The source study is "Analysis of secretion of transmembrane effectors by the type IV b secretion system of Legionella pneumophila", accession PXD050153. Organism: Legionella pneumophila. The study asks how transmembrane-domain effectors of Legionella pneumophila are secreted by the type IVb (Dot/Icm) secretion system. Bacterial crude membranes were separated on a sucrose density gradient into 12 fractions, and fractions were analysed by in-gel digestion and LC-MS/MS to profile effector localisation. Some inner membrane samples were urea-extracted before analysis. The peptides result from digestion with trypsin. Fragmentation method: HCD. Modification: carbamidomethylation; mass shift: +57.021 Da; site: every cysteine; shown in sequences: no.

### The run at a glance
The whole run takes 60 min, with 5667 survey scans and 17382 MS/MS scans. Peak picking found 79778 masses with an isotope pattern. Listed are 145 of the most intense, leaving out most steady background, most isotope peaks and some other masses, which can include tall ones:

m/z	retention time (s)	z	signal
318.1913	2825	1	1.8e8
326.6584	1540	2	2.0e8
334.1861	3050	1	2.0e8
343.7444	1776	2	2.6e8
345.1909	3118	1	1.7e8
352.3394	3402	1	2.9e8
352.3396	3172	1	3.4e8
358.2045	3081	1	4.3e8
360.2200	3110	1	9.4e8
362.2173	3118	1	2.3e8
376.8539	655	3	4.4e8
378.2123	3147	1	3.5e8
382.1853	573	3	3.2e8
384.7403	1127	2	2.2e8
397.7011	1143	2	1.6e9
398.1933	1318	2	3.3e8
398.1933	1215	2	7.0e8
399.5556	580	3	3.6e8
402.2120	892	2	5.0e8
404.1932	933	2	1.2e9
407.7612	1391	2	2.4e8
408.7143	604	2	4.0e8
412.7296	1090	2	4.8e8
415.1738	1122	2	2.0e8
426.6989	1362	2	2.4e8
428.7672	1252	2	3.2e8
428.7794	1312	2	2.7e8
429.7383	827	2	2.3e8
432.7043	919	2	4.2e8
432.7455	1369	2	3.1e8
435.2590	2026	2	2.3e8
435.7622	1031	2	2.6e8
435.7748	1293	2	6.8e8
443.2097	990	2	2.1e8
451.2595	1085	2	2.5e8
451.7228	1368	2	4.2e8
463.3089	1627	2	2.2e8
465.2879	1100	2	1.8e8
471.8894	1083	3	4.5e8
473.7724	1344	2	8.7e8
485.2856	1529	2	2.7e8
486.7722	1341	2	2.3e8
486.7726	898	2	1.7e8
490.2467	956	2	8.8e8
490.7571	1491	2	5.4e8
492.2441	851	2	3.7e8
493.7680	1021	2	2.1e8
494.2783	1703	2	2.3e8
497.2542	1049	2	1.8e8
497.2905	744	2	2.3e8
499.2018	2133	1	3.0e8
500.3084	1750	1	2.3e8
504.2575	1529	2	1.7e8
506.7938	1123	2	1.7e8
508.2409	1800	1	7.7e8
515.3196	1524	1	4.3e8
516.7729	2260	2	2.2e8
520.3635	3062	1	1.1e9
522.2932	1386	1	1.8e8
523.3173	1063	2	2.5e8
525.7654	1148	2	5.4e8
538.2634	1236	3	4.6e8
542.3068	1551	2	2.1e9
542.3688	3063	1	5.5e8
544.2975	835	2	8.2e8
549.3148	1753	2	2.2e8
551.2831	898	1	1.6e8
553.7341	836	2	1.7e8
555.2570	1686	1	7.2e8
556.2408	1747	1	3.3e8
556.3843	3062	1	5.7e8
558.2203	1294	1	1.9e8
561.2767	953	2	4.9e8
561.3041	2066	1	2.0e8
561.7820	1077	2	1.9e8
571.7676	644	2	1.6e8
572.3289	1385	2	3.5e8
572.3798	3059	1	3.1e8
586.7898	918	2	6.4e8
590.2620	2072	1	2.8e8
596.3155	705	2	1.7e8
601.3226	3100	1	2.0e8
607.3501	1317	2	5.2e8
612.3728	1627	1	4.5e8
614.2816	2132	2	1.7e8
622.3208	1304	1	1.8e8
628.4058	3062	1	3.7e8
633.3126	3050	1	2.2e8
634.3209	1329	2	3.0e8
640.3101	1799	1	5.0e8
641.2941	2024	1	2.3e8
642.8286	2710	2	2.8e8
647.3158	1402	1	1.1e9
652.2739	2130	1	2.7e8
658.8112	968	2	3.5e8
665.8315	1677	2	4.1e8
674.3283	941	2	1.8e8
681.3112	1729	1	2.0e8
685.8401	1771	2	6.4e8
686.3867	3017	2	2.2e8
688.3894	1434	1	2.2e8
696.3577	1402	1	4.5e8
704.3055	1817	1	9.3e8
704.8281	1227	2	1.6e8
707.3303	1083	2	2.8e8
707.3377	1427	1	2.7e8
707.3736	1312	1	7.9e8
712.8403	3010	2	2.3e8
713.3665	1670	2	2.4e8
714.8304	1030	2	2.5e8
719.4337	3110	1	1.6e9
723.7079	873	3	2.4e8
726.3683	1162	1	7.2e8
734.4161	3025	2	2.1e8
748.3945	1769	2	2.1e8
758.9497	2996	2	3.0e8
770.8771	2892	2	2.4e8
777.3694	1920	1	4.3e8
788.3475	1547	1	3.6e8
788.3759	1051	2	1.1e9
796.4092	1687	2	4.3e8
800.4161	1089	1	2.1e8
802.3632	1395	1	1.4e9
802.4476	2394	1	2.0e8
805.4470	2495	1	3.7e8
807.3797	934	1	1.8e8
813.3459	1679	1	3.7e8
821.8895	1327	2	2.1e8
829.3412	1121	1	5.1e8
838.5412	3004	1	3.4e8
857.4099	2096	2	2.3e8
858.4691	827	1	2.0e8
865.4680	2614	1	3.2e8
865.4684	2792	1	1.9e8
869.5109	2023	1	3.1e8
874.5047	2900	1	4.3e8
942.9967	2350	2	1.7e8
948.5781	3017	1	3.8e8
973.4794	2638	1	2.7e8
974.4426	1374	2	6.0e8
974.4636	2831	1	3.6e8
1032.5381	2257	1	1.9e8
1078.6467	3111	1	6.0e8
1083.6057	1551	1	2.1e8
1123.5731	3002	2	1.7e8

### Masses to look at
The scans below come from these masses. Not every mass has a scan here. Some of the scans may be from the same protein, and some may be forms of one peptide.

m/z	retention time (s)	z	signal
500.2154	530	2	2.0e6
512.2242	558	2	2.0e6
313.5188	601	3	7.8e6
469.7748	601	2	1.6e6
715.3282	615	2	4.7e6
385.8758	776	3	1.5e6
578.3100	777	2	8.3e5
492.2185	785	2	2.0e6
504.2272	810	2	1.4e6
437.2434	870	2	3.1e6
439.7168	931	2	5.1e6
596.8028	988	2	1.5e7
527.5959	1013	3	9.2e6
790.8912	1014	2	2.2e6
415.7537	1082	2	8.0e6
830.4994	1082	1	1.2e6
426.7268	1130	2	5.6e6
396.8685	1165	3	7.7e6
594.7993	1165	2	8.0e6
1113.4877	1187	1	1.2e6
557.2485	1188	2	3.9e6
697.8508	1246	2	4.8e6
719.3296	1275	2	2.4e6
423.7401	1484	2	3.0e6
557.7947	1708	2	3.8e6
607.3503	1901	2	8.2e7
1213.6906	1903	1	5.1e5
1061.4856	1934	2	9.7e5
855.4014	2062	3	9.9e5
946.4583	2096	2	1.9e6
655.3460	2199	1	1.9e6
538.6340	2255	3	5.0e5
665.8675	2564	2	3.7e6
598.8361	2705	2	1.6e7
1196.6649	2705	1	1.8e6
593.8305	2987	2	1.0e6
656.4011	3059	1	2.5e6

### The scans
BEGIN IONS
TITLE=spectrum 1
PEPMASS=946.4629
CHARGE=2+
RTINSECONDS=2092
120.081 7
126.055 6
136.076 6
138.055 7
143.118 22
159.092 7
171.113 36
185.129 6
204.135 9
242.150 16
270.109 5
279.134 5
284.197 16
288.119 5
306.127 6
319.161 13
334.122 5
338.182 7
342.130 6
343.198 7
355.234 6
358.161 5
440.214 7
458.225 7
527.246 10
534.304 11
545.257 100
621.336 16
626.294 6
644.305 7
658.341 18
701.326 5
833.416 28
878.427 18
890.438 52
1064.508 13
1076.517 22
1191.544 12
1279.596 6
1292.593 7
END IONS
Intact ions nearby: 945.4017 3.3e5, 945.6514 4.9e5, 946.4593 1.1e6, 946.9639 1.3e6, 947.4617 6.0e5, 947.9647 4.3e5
Labelled peaks: immonium Y 136.08, a2 143.12, immonium W 159.09, b2 171.11, int(LA) 185.13, y2 204.14, b3 284.20, y3 319.16, int(PED) 342.13, b4 355.23, y5-H2O 527.25, y5 545.26, y6 658.34, y8 878.43, y9 1064.51, y11 1279.60
Possible sequences: {"AVLAEESQWGYLPEDGK": "99%"}
From: Patatin-like phospholipase family protein (JBJ86_13590, A0AAN5PIS8)

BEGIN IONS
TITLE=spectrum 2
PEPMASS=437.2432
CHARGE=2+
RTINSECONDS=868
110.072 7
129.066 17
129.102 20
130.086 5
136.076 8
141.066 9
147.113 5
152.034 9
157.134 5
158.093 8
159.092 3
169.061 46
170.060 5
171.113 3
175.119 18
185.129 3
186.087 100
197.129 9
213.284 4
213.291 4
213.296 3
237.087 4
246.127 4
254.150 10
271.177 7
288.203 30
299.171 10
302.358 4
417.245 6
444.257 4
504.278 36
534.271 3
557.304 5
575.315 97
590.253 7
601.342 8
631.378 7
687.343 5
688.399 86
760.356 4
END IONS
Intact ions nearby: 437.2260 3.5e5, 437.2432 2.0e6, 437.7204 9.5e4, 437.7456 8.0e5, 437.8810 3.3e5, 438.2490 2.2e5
Labelled peaks: int(IA-CO) 157.13, a2 158.09, b2-NH3 169.06, y1 175.12, int(IA) 185.13, b2 186.09, a3 271.18, y2 288.20, b3 299.17, y3 417.25, y4 504.28, y5-H2O 557.30, y5 575.32, y6 688.40
Possible sequences: {"GQIASEIR": "99%"}
From: Large ribosomal subunit protein uL6 (rplF, Q5ZYM8)

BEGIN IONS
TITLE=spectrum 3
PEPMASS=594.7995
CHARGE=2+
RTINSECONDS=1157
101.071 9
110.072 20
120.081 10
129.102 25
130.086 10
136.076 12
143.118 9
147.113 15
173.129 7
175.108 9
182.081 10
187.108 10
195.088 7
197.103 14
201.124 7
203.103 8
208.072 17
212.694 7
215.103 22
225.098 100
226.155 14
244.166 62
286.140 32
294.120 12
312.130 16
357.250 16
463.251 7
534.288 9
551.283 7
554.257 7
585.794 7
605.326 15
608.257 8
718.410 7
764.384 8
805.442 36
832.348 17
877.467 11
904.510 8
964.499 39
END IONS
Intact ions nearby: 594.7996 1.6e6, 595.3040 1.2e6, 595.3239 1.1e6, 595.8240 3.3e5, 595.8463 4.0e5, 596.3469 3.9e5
Labelled peaks: immonium H 110.07, y1-H2O 129.10, y1-NH3 130.09, immonium Y 136.08, y1 147.11, int(SI-CO) 173.13, a2 197.10, int(SI) 201.12, b2 225.10, y2-H2O 226.16, y2 244.17, b3-H2O 294.12, b3 312.13, y3 357.25, y9^2 551.28, b5 554.26, prec-H2O^2 585.79, y6 764.38, b7 832.35, y7 877.47, y8 964.50
Possible sequences: {"SHSIEYDLPK": "99%"}
From: Large ribosomal subunit protein uL6 (rplF, Q5ZYM8)

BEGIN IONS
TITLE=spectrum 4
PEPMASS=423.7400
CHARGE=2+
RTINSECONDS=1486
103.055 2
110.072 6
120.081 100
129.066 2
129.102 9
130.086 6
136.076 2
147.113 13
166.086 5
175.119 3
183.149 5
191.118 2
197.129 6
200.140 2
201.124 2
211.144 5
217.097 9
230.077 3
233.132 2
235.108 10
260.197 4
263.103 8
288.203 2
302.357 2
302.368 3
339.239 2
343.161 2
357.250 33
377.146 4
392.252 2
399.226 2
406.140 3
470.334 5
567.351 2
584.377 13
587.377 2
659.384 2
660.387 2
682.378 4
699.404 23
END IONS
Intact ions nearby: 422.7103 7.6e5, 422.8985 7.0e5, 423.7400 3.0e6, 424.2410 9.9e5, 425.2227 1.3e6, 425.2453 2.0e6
Labelled peaks: immonium F 120.08, y1-H2O 129.10, y1-NH3 130.09, y1 147.11, int(LP-CO) 183.15, int(LP) 211.14, int(DN) 230.08, a2 235.11, y2 260.20, b2 263.10, y3-H2O 339.24, int(DNL) 343.16, y3 357.25, b3 377.15, y4 470.33, y5-NH3 567.35, y5 584.38, y6-NH3 682.38, y6 699.40
Possible sequences: {"FDNLPLK": "99%"}
From: Patatin-like phospholipase family protein (JBJ86_13590, A0AAN5PIS8)

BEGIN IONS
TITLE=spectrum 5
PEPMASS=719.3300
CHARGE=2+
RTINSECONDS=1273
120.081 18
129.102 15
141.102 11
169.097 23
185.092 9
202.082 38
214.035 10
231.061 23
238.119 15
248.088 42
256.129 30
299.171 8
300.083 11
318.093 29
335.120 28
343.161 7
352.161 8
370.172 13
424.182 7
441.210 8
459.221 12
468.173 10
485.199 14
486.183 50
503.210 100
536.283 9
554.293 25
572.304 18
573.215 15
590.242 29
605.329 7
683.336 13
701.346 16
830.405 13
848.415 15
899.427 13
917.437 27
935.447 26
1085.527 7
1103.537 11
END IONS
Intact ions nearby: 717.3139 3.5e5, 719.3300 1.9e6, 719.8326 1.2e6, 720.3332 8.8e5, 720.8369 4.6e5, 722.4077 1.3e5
Labelled peaks: immonium F 120.08, int(PA-CO) 141.10, int(PA) 169.10, int(SP) 185.09, int(SN) 202.08, y2-NH3 231.06, int(SPA-H2O) 238.12, y2 248.09, int(SPA) 256.13, y3-NH3 318.09, y3 335.12, int(SPAS) 343.16, int(PASN) 370.17, b4-H2O 441.21, b4 459.22, y5-H2O 485.20, y5-NH3 486.18, y5 503.21, b5-H2O 554.29, b5 572.30, y6-NH3 573.22, y6 590.24, b6-H2O 683.34, b6 701.35, b7-H2O 830.41, b7 848.42, b8-H2O 917.44, b8 935.45, b10-H2O 1085.53, b10 1103.54
Possible sequences: {"ESNKLEFSPASND": "50%", "ESNKIEFSPASND": "50%"}
From: Large ribosomal subunit protein uL6 (rplF, Q5ZYM8)

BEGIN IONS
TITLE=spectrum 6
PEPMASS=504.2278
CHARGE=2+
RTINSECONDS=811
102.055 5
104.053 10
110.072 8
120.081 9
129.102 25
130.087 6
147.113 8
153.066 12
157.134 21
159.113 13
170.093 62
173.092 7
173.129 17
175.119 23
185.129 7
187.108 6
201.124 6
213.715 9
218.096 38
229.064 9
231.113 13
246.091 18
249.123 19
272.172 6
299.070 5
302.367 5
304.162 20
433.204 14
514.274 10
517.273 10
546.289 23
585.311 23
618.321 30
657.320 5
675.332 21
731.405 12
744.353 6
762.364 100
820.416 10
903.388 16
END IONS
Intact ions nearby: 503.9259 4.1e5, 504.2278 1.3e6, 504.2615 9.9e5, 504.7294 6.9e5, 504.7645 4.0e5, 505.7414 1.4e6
Labelled peaks: immonium E 102.06, immonium M 104.05, y1 175.12, a2 218.10, b2-NH3 229.06, b2 246.09, y2 304.16, y3 433.20, y4 546.29, y5-H2O 657.32, y5 675.33, y6-H2O 744.35, y6 762.36
Possible sequences: {"NMSEIEER": "99%"}
From: Patatin-like phospholipase family protein (JBJ86_13590, A0AAN5PIS8)

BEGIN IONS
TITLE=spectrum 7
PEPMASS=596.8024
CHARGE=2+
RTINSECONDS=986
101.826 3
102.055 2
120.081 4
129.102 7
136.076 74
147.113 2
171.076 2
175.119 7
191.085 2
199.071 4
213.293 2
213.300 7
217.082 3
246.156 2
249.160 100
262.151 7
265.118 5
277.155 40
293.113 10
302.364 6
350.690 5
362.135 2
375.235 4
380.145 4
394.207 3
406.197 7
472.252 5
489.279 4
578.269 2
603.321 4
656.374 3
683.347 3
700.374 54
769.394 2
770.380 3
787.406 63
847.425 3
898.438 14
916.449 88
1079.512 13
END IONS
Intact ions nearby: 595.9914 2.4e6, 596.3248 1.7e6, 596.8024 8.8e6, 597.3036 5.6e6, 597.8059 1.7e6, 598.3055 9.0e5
Labelled peaks: immonium E 102.06, immonium Y 136.08, y1 175.12, int(ES-H2O) 199.07, int(ES) 217.08, a2 249.16, y2 262.15, int(YE-CO) 265.12, b2 277.16, int(YE) 293.11, y6^2 350.69, int(YES-H2O) 362.14, y3 375.24, int(YES) 380.15, y7^2 394.21, b3 406.20, y4-NH3 472.25, y4 489.28, y5 603.32, y6-NH3 683.35, y6 700.37, y7-H2O 769.39, y7-NH3 770.38, y7 787.41, y8-H2O 898.44, y8 916.45, y9 1079.51
Possible sequences: {"LYESPNNLSR": "99%"}
From: Patatin-like phospholipase family protein (JBJ86_13590, A0AAN5PIS8)

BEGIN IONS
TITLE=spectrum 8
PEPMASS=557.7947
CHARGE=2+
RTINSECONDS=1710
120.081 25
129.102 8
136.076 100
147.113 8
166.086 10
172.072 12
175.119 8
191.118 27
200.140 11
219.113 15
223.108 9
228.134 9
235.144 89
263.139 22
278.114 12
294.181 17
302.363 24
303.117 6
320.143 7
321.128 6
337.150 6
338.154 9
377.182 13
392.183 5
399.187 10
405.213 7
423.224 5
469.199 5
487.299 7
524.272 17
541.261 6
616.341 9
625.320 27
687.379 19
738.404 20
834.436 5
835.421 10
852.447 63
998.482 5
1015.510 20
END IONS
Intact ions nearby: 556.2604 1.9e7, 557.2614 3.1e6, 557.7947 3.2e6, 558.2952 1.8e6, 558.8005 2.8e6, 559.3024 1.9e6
Labelled peaks: immonium F 120.08, y1-H2O 129.10, immonium Y 136.08, y1 147.11, int(NL-CO) 200.14, int(NL) 228.13, a2 235.14, b2 263.14, int(YN) 278.11, y2 294.18, b3 377.18, y3-H2O 405.21, y3 423.22, y4 524.27, y5 625.32, y6 738.40, y7-H2O 834.44, y7-NH3 835.42, y7 852.45, y8-NH3 998.48, y8 1015.51
Possible sequences: {"VYNLTTEFK": "99%"}
From: DotU family type IV/VI secretion system protein (C3928_02970, A0A2S6F5V5)

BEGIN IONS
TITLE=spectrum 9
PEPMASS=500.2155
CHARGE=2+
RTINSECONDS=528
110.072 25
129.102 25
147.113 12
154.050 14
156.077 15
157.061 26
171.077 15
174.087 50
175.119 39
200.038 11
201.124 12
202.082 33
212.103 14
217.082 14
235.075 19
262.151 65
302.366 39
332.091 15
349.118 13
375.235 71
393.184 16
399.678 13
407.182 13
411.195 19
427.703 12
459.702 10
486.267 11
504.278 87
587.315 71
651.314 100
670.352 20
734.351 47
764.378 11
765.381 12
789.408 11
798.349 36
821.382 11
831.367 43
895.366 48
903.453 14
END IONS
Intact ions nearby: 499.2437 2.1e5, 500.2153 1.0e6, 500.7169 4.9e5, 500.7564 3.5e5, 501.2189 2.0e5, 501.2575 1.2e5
Labelled peaks: a2 174.09, y1 175.12, int(LS) 201.12, b2 202.08, int(SM[+15.9949]) 235.08, y2 262.15, b3-NH3 332.09, b3 349.12, y3 375.24, y6^2 399.68, y4-H2O 486.27, y4 504.28, y5-CH4SO 587.32, y5 651.31, y6-CH4SO 734.35, y6 798.35, y7-CH4SO 821.38
Possible sequences: {"NSM[+15.9949]M[+15.9949]ELSR": "99%"}
From: Patatin-like phospholipase family protein (JBJ86_13590, A0AAN5PIS8)

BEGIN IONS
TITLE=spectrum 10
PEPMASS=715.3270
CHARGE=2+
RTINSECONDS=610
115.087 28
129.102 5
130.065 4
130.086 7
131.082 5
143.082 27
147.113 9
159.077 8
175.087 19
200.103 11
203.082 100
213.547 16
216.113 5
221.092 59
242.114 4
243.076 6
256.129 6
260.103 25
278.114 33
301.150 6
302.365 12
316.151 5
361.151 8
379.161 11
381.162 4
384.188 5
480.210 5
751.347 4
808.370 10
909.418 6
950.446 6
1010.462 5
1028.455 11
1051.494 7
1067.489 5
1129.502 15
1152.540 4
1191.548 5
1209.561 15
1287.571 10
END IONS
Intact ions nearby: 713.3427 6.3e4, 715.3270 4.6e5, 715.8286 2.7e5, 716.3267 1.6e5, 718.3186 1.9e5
Labelled peaks: none
Possible sequences: no reliable match

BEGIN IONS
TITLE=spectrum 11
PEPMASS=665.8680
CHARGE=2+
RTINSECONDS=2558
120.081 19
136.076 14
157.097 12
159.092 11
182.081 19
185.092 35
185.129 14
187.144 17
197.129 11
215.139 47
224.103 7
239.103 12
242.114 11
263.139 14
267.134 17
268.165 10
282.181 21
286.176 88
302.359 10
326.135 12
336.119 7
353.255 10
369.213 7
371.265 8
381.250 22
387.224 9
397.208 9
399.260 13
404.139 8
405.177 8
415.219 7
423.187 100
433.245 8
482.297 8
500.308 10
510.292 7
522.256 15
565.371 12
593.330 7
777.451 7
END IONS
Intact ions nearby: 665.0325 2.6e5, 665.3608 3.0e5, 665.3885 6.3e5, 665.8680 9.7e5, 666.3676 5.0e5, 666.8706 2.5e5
Labelled peaks: immonium Y 136.08, y1 182.08, b2 185.13, int(PSG-H2O) 224.10, y2 239.10, int(PSG) 242.11, int(ALT-H2O) 268.17, int(PAL) 282.18, int(ALT) 286.18, y3 326.14, a4 371.27, b4-H2O 381.25, b4 399.26, y4-H2O 405.18, int(ALTE) 415.22, y4 423.19, b5-H2O 510.29, y5 522.26
Possible sequences: {"LALTEPALVPSGY": "50%", "LAITEPALVPSGY": "50%"}
From: DotU family type IV/VI secretion system protein (C3928_02970, A0A2S6F5V5)

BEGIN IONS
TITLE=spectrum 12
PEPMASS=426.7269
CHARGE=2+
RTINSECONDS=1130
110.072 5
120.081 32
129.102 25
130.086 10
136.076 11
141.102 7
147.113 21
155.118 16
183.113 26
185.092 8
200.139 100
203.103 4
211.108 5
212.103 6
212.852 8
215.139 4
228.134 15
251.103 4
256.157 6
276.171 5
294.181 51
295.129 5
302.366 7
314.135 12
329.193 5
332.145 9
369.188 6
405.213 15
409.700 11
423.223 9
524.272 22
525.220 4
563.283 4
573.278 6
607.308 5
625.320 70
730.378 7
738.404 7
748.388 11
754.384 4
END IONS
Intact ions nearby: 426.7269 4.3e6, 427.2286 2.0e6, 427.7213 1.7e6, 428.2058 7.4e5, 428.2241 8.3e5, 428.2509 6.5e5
Relative to scan 8, the neutral mass is about 262.14 Da lighter. Recurring here: that scan's y1, y2, y3, y4, y5 and y6.
Labelled peaks: immonium F 120.08, y1-H2O 129.10, y1-NH3 130.09, y1 147.11, int(TT-H2O) 185.09, a2 200.14, int(TT) 203.10, b2-NH3 211.11, int(LT) 215.14, b2 228.13, y2-H2O 276.17, y2 294.18, int(TTE-H2O) 314.14, int(TTE) 332.15, y3-H2O 405.21, y3 423.22, y4 524.27, y5-H2O 607.31, y5 625.32, y6 738.40
Possible sequences: {"NLTTEFK": "99%"}
From: DotU family type IV/VI secretion system protein (C3928_02970, A0A2S6F5V5)

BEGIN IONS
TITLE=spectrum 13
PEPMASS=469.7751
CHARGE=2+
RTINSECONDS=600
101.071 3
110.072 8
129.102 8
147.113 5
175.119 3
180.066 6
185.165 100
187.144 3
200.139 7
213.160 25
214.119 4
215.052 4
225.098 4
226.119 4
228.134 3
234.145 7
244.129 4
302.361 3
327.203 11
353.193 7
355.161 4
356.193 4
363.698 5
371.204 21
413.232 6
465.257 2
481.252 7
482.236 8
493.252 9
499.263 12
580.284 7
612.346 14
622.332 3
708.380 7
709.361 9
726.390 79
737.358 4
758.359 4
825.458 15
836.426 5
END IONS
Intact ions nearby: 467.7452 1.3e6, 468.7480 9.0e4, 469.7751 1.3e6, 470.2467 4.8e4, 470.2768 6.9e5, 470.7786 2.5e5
Labelled peaks: immonium Q 101.07, immonium H 110.07, y1-H2O 129.10, y1 147.11, a2 185.17, int(NI-CO) 200.14, b2 213.16, int(VN) 214.12, int(HS) 225.10, int(NI) 228.13, y2 234.15, b3 327.20, y3-H2O 353.19, int(NIQ) 356.19, y6^2 363.70, y3 371.20, y7^2 413.23, y4-H2O 481.25, y4-NH3 482.24, int(NIQH) 493.25, y4 499.26, y5 612.35, y6-H2O 708.38, y6-NH3 709.36, y6 726.39, y7 825.46
Possible sequences: {"LVNIQHSK": "99%"}
From: Large ribosomal subunit protein uL6 (rplF, Q5ZYM8)

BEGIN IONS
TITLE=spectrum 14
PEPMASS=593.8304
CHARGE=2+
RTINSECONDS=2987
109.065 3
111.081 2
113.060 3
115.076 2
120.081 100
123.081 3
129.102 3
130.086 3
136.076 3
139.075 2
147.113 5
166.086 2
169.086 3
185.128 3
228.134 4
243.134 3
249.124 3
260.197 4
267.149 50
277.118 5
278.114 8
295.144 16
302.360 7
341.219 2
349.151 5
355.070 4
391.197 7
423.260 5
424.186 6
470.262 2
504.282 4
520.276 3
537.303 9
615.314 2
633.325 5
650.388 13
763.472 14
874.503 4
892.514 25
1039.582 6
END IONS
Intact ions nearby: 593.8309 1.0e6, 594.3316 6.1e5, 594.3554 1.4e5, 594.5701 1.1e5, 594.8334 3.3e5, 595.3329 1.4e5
Labelled peaks: immonium F 120.08, y1-H2O 129.10, y1-NH3 130.09, immonium Y 136.08, y1 147.11, int(LN) 228.13, int(EI) 243.13, int(FE-CO) 249.12, y2 260.20, a2 267.15, int(FE) 277.12, int(NY) 278.11, b2 295.14, int(ILN) 341.22, int(LNY) 391.20, y3 423.26, b3 424.19, int(EILN) 470.26, int(ILNY) 504.28, y4-NH3 520.28, y4 537.30, y5 650.39, y6 763.47, y7-H2O 874.50, y7 892.51, y8 1039.58
Possible sequences: {"FFEILNYIK": "99%"}
From: DotU family type IV/VI secretion system protein (C3928_02970, A0A2S6F5V5)

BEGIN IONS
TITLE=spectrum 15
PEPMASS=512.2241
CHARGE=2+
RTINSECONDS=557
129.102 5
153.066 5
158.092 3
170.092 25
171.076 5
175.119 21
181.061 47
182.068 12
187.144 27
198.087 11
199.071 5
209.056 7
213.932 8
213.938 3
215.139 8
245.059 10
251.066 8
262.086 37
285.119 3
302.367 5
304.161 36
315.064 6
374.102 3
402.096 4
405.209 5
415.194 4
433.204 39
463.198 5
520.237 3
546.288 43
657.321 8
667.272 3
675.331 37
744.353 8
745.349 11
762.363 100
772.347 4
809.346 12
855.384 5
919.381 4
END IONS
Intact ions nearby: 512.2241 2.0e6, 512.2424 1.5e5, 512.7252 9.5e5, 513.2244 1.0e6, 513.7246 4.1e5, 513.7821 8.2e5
Against scan 6, the neutral mass is about 15.99 Da heavier. Recurring here: scan 6's y1, y2, y3, y4, y5 and y6. Moved by the same mass: that scan's b2 to 262.09.
Labelled peaks: y1-NH3 158.09, y1 175.12, b2-CH4SO 198.09, b2-NH3 245.06, b2 262.09, b3-CH4SO 285.12, y2 304.16, y3-H2O 415.19, y3 433.20, y4 546.29, y5-H2O 657.32, y5 675.33, y6-H2O 744.35, y6 762.36
Possible sequences: {"NM[+15.9949]SEIEER": "99%"}
From: Patatin-like phospholipase family protein (JBJ86_13590, A0AAN5PIS8)

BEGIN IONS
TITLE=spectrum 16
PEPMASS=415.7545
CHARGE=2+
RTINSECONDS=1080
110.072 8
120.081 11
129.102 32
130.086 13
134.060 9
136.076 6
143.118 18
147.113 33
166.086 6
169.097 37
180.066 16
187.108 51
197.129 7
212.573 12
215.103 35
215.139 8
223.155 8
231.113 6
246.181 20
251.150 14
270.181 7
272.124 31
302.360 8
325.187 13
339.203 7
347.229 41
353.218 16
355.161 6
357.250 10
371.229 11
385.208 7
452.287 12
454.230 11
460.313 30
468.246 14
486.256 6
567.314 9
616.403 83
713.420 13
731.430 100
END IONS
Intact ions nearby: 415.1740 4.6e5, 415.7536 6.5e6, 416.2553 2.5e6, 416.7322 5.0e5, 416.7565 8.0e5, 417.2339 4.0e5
Labelled peaks: y1-H2O 129.10, y1-NH3 130.09, y1 147.11, a2 187.11, int(IT-H2O) 197.13, b2 215.10, int(IT) 215.14, y2 246.18, int(GVI) 270.18, b3 272.12, y3 347.23, int(GVIT) 371.23, int(DGVI) 385.21, y4 460.31, b6-H2O 567.31, y6 616.40, y7-H2O 713.42, y7 731.43
Possible sequences: {"VDGVITVK": "99%"}
From: Large ribosomal subunit protein uL6 (rplF, Q5ZYM8)

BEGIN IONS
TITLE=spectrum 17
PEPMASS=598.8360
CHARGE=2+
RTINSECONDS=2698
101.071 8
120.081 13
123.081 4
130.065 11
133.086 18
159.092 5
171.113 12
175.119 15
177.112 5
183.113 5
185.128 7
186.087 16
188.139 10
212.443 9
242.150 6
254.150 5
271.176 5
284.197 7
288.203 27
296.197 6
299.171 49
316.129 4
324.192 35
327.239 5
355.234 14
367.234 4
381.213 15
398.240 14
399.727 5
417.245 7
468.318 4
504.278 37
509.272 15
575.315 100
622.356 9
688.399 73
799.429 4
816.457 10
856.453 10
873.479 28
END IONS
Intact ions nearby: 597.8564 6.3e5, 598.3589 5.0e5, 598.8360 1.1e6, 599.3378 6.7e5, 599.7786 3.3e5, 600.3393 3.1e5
Against scan 2, this peptide measures about 323.19 Da heavier. The peaks in common include scan 2's y1, y2, y3, y4, y5 and y6. Shifted by that mass: that scan's b2 to 509.27 (b5 here), b3 to 622.36 (b6 here).
Labelled peaks: immonium Q 101.07, int(LG) 171.11, y1 175.12, a2 183.11, int(IA) 185.13, int(GQ) 186.09, int(QI) 242.15, y2-NH3 271.18, y2 288.20, a3 296.20, int(LGQ) 299.17, b3 324.19, b4 381.21, int(VLGQ) 398.24, y7-H2O^2 399.73, y3 417.25, y4 504.28, b5 509.27, y5 575.32, b6 622.36, y6 688.40, y7-NH3 799.43, y7 816.46, y8-NH3 856.45, y8 873.48
Possible sequences: {"[-17.0265]-QVLGQIASEIR": "99%"}
From: Large ribosomal subunit protein uL6 (rplF, Q5ZYM8)

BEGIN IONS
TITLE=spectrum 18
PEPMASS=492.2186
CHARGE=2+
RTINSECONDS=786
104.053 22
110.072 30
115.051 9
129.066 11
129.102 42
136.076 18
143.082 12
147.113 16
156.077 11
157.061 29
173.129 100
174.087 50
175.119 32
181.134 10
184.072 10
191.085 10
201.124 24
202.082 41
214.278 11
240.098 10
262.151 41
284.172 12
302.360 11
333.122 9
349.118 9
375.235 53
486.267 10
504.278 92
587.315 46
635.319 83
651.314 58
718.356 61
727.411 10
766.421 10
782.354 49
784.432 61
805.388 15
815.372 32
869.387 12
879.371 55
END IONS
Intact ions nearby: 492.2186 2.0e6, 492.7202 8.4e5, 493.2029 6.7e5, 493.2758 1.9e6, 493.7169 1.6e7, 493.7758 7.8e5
Compared with scan 9, the neutral mass is about 15.99 Da lighter. The peaks in common include scan 9's b2, b3, y1, y2, y3 and y4. Shifted by that mass: that scan's y5 to 635.32, y6 to 782.35.
Labelled peaks: immonium M 104.05, int(LS-CO) 173.13, a2 174.09, y1 175.12, b2-H2O 184.07, int(LS) 201.12, b2 202.08, y2 262.15, b3 349.12, y3 375.24, y4-H2O 486.27, y4 504.28, y5 635.32, y6-CH4SO 718.36, y6 782.35, y7-CH4SO 805.39, y7 869.39
Possible sequences: {"NSM[+15.9949]MELSR": "50%", "NSMM[+15.9949]ELSR": "45%"}
From: Patatin-like phospholipase family protein (JBJ86_13590, A0AAN5PIS8)

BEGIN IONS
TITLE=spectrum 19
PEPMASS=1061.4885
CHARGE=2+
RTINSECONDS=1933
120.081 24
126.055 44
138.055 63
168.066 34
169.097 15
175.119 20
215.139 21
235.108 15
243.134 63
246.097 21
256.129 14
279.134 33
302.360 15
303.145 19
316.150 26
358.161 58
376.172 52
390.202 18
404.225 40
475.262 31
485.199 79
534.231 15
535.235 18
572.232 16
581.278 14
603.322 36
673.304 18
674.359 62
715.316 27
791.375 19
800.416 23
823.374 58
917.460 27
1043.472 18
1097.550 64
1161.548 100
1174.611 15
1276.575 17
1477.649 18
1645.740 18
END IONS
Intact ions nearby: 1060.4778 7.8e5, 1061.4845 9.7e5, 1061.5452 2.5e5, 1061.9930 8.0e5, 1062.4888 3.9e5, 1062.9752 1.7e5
Labelled peaks: immonium F 120.08, int(PA) 169.10, y1 175.12, a2 215.14, int(FS) 235.11, b2 243.13, int(SPA) 256.13, b3 390.20, y4 404.23, y5 475.26, int(PASND) 485.20, y11^2 581.28, y6 603.32, y7 674.36, y16-CH4SO^2 791.38, y16^2 823.37, y9 917.46, y11-CH4SO 1097.55, y11 1161.55, y12 1276.58, y14 1477.65, y16 1645.74
Possible sequences: {"LEFSPASNDPM[+15.9949]GWAQAGTAR": "65%", "IEFSPASNDPM[+15.9949]GWAQAGTAR": "35%"}
From: Large ribosomal subunit protein uL6 (rplF, Q5ZYM8)

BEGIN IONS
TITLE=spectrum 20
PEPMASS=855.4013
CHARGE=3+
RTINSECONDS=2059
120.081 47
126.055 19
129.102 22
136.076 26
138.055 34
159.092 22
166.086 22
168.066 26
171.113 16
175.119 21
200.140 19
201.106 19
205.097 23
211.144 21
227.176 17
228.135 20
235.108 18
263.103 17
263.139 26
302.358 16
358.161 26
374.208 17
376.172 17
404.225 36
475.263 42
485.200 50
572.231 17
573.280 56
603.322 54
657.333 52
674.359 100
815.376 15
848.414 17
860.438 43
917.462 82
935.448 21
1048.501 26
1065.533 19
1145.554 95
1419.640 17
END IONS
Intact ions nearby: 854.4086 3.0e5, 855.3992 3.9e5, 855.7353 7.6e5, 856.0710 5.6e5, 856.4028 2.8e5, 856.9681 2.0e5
Labelled peaks: immonium F 120.08, immonium W 159.09, y1 175.12, int(FS) 235.11, y4 404.23, y5 475.26, int(PASND) 485.20, y11^2 573.28, y6 603.32, y7-NH3 657.33, y7 674.36, y16^2 815.38, b7 848.41, y8 860.44, y9 917.46, b8 935.45, y10 1048.50, y11 1145.55, b13 1419.64
Possible sequences: {"ESNKLEFSPASNDPMGWAQAGTAR": "60%", "ESNKIEFSPASNDPMGWAQAGTAR": "30%"}
From: Large ribosomal subunit protein uL6 (rplF, Q5ZYM8)

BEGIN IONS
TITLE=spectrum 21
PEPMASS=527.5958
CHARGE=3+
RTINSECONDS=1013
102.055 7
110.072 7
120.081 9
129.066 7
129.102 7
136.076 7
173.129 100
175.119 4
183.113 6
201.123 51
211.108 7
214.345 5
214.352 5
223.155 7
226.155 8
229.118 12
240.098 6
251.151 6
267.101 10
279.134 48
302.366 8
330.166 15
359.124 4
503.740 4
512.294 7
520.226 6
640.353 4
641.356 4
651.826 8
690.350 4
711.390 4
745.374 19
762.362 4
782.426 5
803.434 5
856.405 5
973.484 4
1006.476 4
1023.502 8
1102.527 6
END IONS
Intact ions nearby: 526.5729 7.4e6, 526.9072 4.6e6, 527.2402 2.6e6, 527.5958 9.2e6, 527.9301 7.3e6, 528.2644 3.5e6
Labelled peaks: immonium E 102.06, immonium H 110.07, immonium Y 136.08, a2 173.13, b2-H2O 183.11, b2 201.12, int(EV-H2O) 211.11, int(PK) 226.16, int(EV) 229.12, y2 279.13, b3 330.17, y9-NH3^2 503.74, int(PHGNN) 520.23, b12^2 651.83, y9-NH3 1006.48, y9 1023.50
Possible sequences: {"SLEVEPKPHGNNPY": "70%"}
From: Patatin-like phospholipase family protein (JBJ86_13590, A0AAN5PIS8), if the peptide is right

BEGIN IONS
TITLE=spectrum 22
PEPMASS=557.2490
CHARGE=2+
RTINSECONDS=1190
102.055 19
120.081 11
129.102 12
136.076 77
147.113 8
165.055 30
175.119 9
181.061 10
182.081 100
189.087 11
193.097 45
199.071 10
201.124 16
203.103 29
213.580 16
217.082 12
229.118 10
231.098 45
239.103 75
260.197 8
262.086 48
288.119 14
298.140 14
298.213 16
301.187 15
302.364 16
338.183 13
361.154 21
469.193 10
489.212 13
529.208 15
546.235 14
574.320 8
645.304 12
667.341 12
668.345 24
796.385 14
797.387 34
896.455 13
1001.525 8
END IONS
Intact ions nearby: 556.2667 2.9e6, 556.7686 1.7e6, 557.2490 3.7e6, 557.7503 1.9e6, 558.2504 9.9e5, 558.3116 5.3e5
Labelled peaks: immonium E 102.06, immonium Y 136.08, y1 182.08, int(VT) 201.12, int(TE-CO) 203.10, int(TE) 231.10, y2 239.10, b2 262.09, int(TEG) 288.12, b3 361.15, y4 469.19, b4 489.21, b5-NH3 529.21, b5 546.24, b6 645.30
Possible sequences: {"NM[+15.9949]VQGVTEGY": "99%"}
From: Large ribosomal subunit protein uL6 (rplF, Q5ZYM8)

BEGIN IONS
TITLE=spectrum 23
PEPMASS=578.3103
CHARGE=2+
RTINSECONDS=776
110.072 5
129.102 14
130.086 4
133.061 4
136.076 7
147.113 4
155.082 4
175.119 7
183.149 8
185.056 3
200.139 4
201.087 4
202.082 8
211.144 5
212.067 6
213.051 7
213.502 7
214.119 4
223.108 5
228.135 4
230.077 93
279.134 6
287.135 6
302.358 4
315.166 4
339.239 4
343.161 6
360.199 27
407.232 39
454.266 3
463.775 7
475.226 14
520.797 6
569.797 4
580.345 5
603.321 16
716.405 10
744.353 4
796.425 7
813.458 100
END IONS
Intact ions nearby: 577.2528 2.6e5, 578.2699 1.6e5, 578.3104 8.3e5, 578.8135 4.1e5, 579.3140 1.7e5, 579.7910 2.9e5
Labelled peaks: y1 175.12, int(LP-CO) 183.15, int(NL-CO) 200.14, a2 202.08, int(LP) 211.14, b2-H2O 212.07, b2-NH3 213.05, int(NL) 228.14, b2 230.08, a3 315.17, int(PLK) 339.24, b3 343.16, y3 360.20, y7^2 407.23, int(PLKD) 454.27, y8^2 463.78, y4 475.23, y9^2 520.80, prec-NH3^2 569.80, y5 603.32, y6 716.41, b7 796.43, y7 813.46
Possible sequences: {"DNLPLKDQGR": "99%"}
From: Patatin-like phospholipase family protein (JBJ86_13590, A0AAN5PIS8)

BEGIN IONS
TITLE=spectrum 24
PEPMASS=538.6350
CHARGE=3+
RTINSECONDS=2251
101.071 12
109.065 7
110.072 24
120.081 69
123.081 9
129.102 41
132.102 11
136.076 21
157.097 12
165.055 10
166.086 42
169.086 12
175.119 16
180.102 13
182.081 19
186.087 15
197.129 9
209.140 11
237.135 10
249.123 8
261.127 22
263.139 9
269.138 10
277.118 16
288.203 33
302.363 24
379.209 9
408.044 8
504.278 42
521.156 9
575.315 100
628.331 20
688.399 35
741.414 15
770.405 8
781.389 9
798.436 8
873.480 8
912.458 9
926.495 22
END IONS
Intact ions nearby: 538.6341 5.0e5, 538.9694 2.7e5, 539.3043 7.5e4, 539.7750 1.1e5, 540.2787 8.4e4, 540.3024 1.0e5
Relative to scan 2, the neutral mass is about 740.41 Da heavier. Recurring here: that scan's y1, y2, y4, y5 and y6. Shifted by that mass: that scan's b2 to 926.50 (b9 here).
Labelled peaks: immonium Q 101.07, a2 129.10, b2 157.10, y1 175.12, int(GQ) 186.09, y2 288.20, y4 504.28, y5 575.32, b6 628.33, y6 688.40, b7 741.41, b8 798.44, y8 873.48, b9 926.50
Possible sequences: {"GVDKQ[+0.9840]VLGQIASEIR": "95%"}
From: Large ribosomal subunit protein uL6 (rplF, Q5ZYM8)

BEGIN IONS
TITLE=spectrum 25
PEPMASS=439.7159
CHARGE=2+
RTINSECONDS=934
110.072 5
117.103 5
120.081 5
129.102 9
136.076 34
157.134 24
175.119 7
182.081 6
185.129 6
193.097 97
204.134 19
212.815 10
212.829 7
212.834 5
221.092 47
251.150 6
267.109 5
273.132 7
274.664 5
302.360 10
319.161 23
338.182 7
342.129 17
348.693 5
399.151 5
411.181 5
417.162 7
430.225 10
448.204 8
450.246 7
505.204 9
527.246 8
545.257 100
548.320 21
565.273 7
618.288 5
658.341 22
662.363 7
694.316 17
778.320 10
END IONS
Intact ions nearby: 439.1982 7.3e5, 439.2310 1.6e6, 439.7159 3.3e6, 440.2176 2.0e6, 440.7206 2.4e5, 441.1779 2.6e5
Relative to scan 1, this peptide measures about 1013.49 Da lighter. Recurring here: scan 1's y2, y3, y5 and y6.
Labelled peaks: y1-H2O 129.10, immonium Y 136.08, a2 193.10, y2 204.13, b2 221.09, y5^2 273.13, y3 319.16, int(PED) 342.13, int(PEDG) 399.15, y4 448.20, y5-H2O 527.25, y5 545.26, y6 658.34
Possible sequences: {"GYLPEDGK": "99%"}
From: Patatin-like phospholipase family protein (JBJ86_13590, A0AAN5PIS8)

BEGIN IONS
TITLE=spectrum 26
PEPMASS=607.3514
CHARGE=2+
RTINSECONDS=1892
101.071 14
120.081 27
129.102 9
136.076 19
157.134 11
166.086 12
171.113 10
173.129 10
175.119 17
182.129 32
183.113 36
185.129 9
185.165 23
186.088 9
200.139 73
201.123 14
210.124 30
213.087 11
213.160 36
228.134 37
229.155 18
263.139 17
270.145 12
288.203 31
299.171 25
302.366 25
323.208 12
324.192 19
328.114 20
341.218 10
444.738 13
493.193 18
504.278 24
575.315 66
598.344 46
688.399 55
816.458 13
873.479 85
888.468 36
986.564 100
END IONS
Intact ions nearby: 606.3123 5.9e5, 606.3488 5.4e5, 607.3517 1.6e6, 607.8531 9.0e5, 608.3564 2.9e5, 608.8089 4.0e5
Compared with scan 17, this peptide measures about 17.03 Da heavier. The peaks in common include scan 17's y1, y2, y4, y5, y6, y7 and y8. Shifted by that mass: that scan's b3 to 341.22.
Labelled peaks: a1 101.07, int(IA-CO) 157.13, int(LG) 171.11, y1 175.12, int(IA) 185.13, int(VL-CO) 185.17, int(GQ) 186.09, a2 200.14, b2-H2O 210.12, int(VL) 213.16, b2 228.13, y2 288.20, int(LGQ) 299.17, b3-H2O 323.21, b3-NH3 324.19, b3 341.22, y4 504.28, y5 575.32, prec-H2O^2 598.34, y6 688.40, y7 816.46, y8 873.48, y9 986.56
Possible sequences: {"QVLGQIASEIR": "99%"}
From: Large ribosomal subunit protein uL6 (rplF, Q5ZYM8)

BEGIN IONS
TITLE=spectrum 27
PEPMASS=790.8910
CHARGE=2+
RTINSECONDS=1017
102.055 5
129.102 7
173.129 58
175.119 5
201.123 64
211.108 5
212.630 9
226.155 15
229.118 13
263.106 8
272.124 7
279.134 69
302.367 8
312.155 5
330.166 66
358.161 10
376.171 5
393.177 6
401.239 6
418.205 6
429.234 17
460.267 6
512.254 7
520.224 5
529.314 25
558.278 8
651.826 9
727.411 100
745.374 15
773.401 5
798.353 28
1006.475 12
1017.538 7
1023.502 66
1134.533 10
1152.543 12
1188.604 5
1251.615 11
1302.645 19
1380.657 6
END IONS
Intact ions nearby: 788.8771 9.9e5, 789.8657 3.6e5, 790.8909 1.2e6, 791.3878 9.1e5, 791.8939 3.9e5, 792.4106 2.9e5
Labelled peaks: immonium E 102.06, a2 173.13, b2 201.12, int(EV-H2O) 211.11, int(PK) 226.16, int(EV) 229.12, y2 279.13, b3-H2O 312.16, b3 330.17, int(EVE) 358.16, y3 393.18, a4 401.24, b4 429.23, int(PKPH) 460.27, y9^2 512.25, int(PHGNN) 520.22, b5 558.28, b12^2 651.83, y7 798.35, y9-NH3 1006.48, b9 1017.54, y9 1023.50, y10-H2O 1134.53, y10 1152.54, b11 1188.60, y11 1251.62, b12 1302.65, y12 1380.66
Possible sequences: {"SLEVEPKPHGNNPY": "99%"}
From: Patatin-like phospholipase family protein (JBJ86_13590, A0AAN5PIS8)

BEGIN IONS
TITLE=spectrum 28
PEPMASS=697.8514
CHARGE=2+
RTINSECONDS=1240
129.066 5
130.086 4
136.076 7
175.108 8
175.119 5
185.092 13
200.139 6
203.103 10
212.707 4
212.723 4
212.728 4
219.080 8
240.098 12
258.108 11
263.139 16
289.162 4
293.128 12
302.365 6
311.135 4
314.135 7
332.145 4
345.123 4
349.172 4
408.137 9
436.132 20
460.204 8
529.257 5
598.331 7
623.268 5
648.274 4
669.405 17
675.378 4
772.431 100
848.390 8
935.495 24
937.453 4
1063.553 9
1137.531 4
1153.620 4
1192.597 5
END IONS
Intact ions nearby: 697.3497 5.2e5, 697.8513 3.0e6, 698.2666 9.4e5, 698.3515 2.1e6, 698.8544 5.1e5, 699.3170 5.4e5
Labelled peaks: immonium Y 136.08, a2 175.11, y1 175.12, b2-H2O 185.09, b2 203.10, int(EQ-H2O) 240.10, int(EQ) 258.11, y2 289.16, b3-H2O 314.14, b3 332.15, b4 460.20, b5 623.27, y6 675.38, y7 772.43, y8 935.50, y9 1063.55, y10 1192.60
Possible sequences: {"TTEQYPSSLVNR": "99%"}
From: DotU family type IV/VI secretion system protein (C3928_02970, A0A2S6F5V5)

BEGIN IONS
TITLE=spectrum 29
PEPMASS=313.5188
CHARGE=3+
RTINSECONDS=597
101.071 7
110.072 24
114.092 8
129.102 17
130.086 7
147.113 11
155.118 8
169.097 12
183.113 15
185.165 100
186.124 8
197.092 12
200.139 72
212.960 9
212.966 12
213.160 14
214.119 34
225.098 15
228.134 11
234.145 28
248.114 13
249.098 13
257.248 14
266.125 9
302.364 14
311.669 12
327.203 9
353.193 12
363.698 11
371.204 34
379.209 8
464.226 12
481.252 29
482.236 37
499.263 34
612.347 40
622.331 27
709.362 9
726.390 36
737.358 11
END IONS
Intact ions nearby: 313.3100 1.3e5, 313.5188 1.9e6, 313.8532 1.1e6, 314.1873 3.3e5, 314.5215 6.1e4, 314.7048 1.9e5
Same neutral mass as scan 13, at another charge and at about the same time. Shared peaks include that scan's b3, y1, y2, y3, y4, y5, y6 and y6^2.
Labelled peaks: immonium Q 101.07, immonium H 110.07, y1-H2O 129.10, y1-NH3 130.09, y1 147.11, a2 185.17, int(VN-CO) 186.12, int(NI-CO) 200.14, b2 213.16, int(VN) 214.12, int(HS) 225.10, int(NI) 228.13, y2 234.15, int(QH) 266.13, b3 327.20, y3-H2O 353.19, y6^2 363.70, y3 371.20, int(IQH) 379.21, y4-H2O 481.25, y4-NH3 482.24, y4 499.26, y5 612.35, y6-NH3 709.36, y6 726.39
Possible sequences: {"LVNIQHSK": "99%"}
From: Large ribosomal subunit protein uL6 (rplF, Q5ZYM8)

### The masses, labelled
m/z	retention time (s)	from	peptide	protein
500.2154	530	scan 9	NSM[+15.9949]M[+15.9949]ELSR	Patatin-like phospholipase family protein (A0AAN5PIS8)
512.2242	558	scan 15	NM[+15.9949]SEIEER	Patatin-like phospholipase family protein (A0AAN5PIS8)
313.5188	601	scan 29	LVNIQHSK	rplF
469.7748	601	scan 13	LVNIQHSK	rplF
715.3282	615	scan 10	unassigned	-
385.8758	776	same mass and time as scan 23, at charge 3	DNLPLKDQGR	Patatin-like phospholipase family protein (A0AAN5PIS8)
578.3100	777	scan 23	DNLPLKDQGR	Patatin-like phospholipase family protein (A0AAN5PIS8)
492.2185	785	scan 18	NSM[+15.9949]MELSR (site uncertain)	Patatin-like phospholipase family protein (A0AAN5PIS8)
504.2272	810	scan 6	NMSEIEER	Patatin-like phospholipase family protein (A0AAN5PIS8)
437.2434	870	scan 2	GQIASEIR	rplF
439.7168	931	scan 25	GYLPEDGK	Patatin-like phospholipase family protein (A0AAN5PIS8)
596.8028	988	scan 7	LYESPNNLSR	Patatin-like phospholipase family protein (A0AAN5PIS8)
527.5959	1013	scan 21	SLEVEPKPHGNNPY (uncertain)	Patatin-like phospholipase family protein (A0AAN5PIS8), if the peptide is right
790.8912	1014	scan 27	SLEVEPKPHGNNPY	Patatin-like phospholipase family protein (A0AAN5PIS8)
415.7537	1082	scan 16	VDGVITVK	rplF
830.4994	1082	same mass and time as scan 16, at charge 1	VDGVITVK	rplF
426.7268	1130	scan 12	NLTTEFK	DotU family type IV/VI secretion system protein (A0A2S6F5V5)
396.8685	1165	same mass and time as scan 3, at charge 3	SHSIEYDLPK	rplF
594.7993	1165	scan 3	SHSIEYDLPK	rplF
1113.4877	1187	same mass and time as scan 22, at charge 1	NM[+15.9949]VQGVTEGY	rplF
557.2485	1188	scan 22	NM[+15.9949]VQGVTEGY	rplF
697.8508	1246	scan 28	TTEQYPSSLVNR	DotU family type IV/VI secretion system protein (A0A2S6F5V5)
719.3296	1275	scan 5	ESNKLEFSPASND (I or L uncertain)	rplF
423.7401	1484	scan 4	FDNLPLK	Patatin-like phospholipase family protein (A0AAN5PIS8)
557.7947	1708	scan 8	VYNLTTEFK	DotU family type IV/VI secretion system protein (A0A2S6F5V5)
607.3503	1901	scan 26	QVLGQIASEIR	rplF
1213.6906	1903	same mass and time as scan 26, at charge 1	QVLGQIASEIR	rplF
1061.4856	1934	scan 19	LEFSPASNDPM[+15.9949]GWAQAGTAR (I or L uncertain)	rplF
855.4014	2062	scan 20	ESNKLEFSPASNDPMGWAQAGTAR (I or L uncertain)	rplF
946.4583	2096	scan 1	AVLAEESQWGYLPEDGK	Patatin-like phospholipase family protein (A0AAN5PIS8)
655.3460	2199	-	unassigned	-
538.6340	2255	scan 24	GVDKQ[+0.9840]VLGQIASEIR	rplF
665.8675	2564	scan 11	LALTEPALVPSGY (I or L uncertain)	DotU family type IV/VI secretion system protein (A0A2S6F5V5)
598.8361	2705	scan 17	[-17.0265]-QVLGQIASEIR	rplF
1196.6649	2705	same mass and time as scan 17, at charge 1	[-17.0265]-QVLGQIASEIR	rplF
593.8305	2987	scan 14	FFEILNYIK	DotU family type IV/VI secretion system protein (A0A2S6F5V5)
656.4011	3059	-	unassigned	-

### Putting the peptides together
- Scans 1, 4, 6, 7, 9, 15, 18, 23, 25 and 27: 8 peptides of Patatin-like phospholipase family protein (JBJ86_13590, A0AAN5PIS8). These scans cover residues 2-15, 19-29, 265-272, 297-304, 365-381 and 384-393 of its 403 residues. Scan 21 may belong here too.
- Scans 2, 3, 5, 13, 16, 17, 19, 20, 22, 24, 26 and 29: 10 peptides of Large ribosomal subunit protein uL6 (rplF, Q5ZYM8). These scans cover residues 20-27, 40-71, 76-85, 112-121 and 137-151 of its 179 residues.
- Scans 8, 11, 12, 14 and 28: 5 peptides of DotU family type IV/VI secretion system protein (C3928_02970, A0A2S6F5V5). These scans cover residues 2-26, 114-122 and 138-146 of its 261 residues.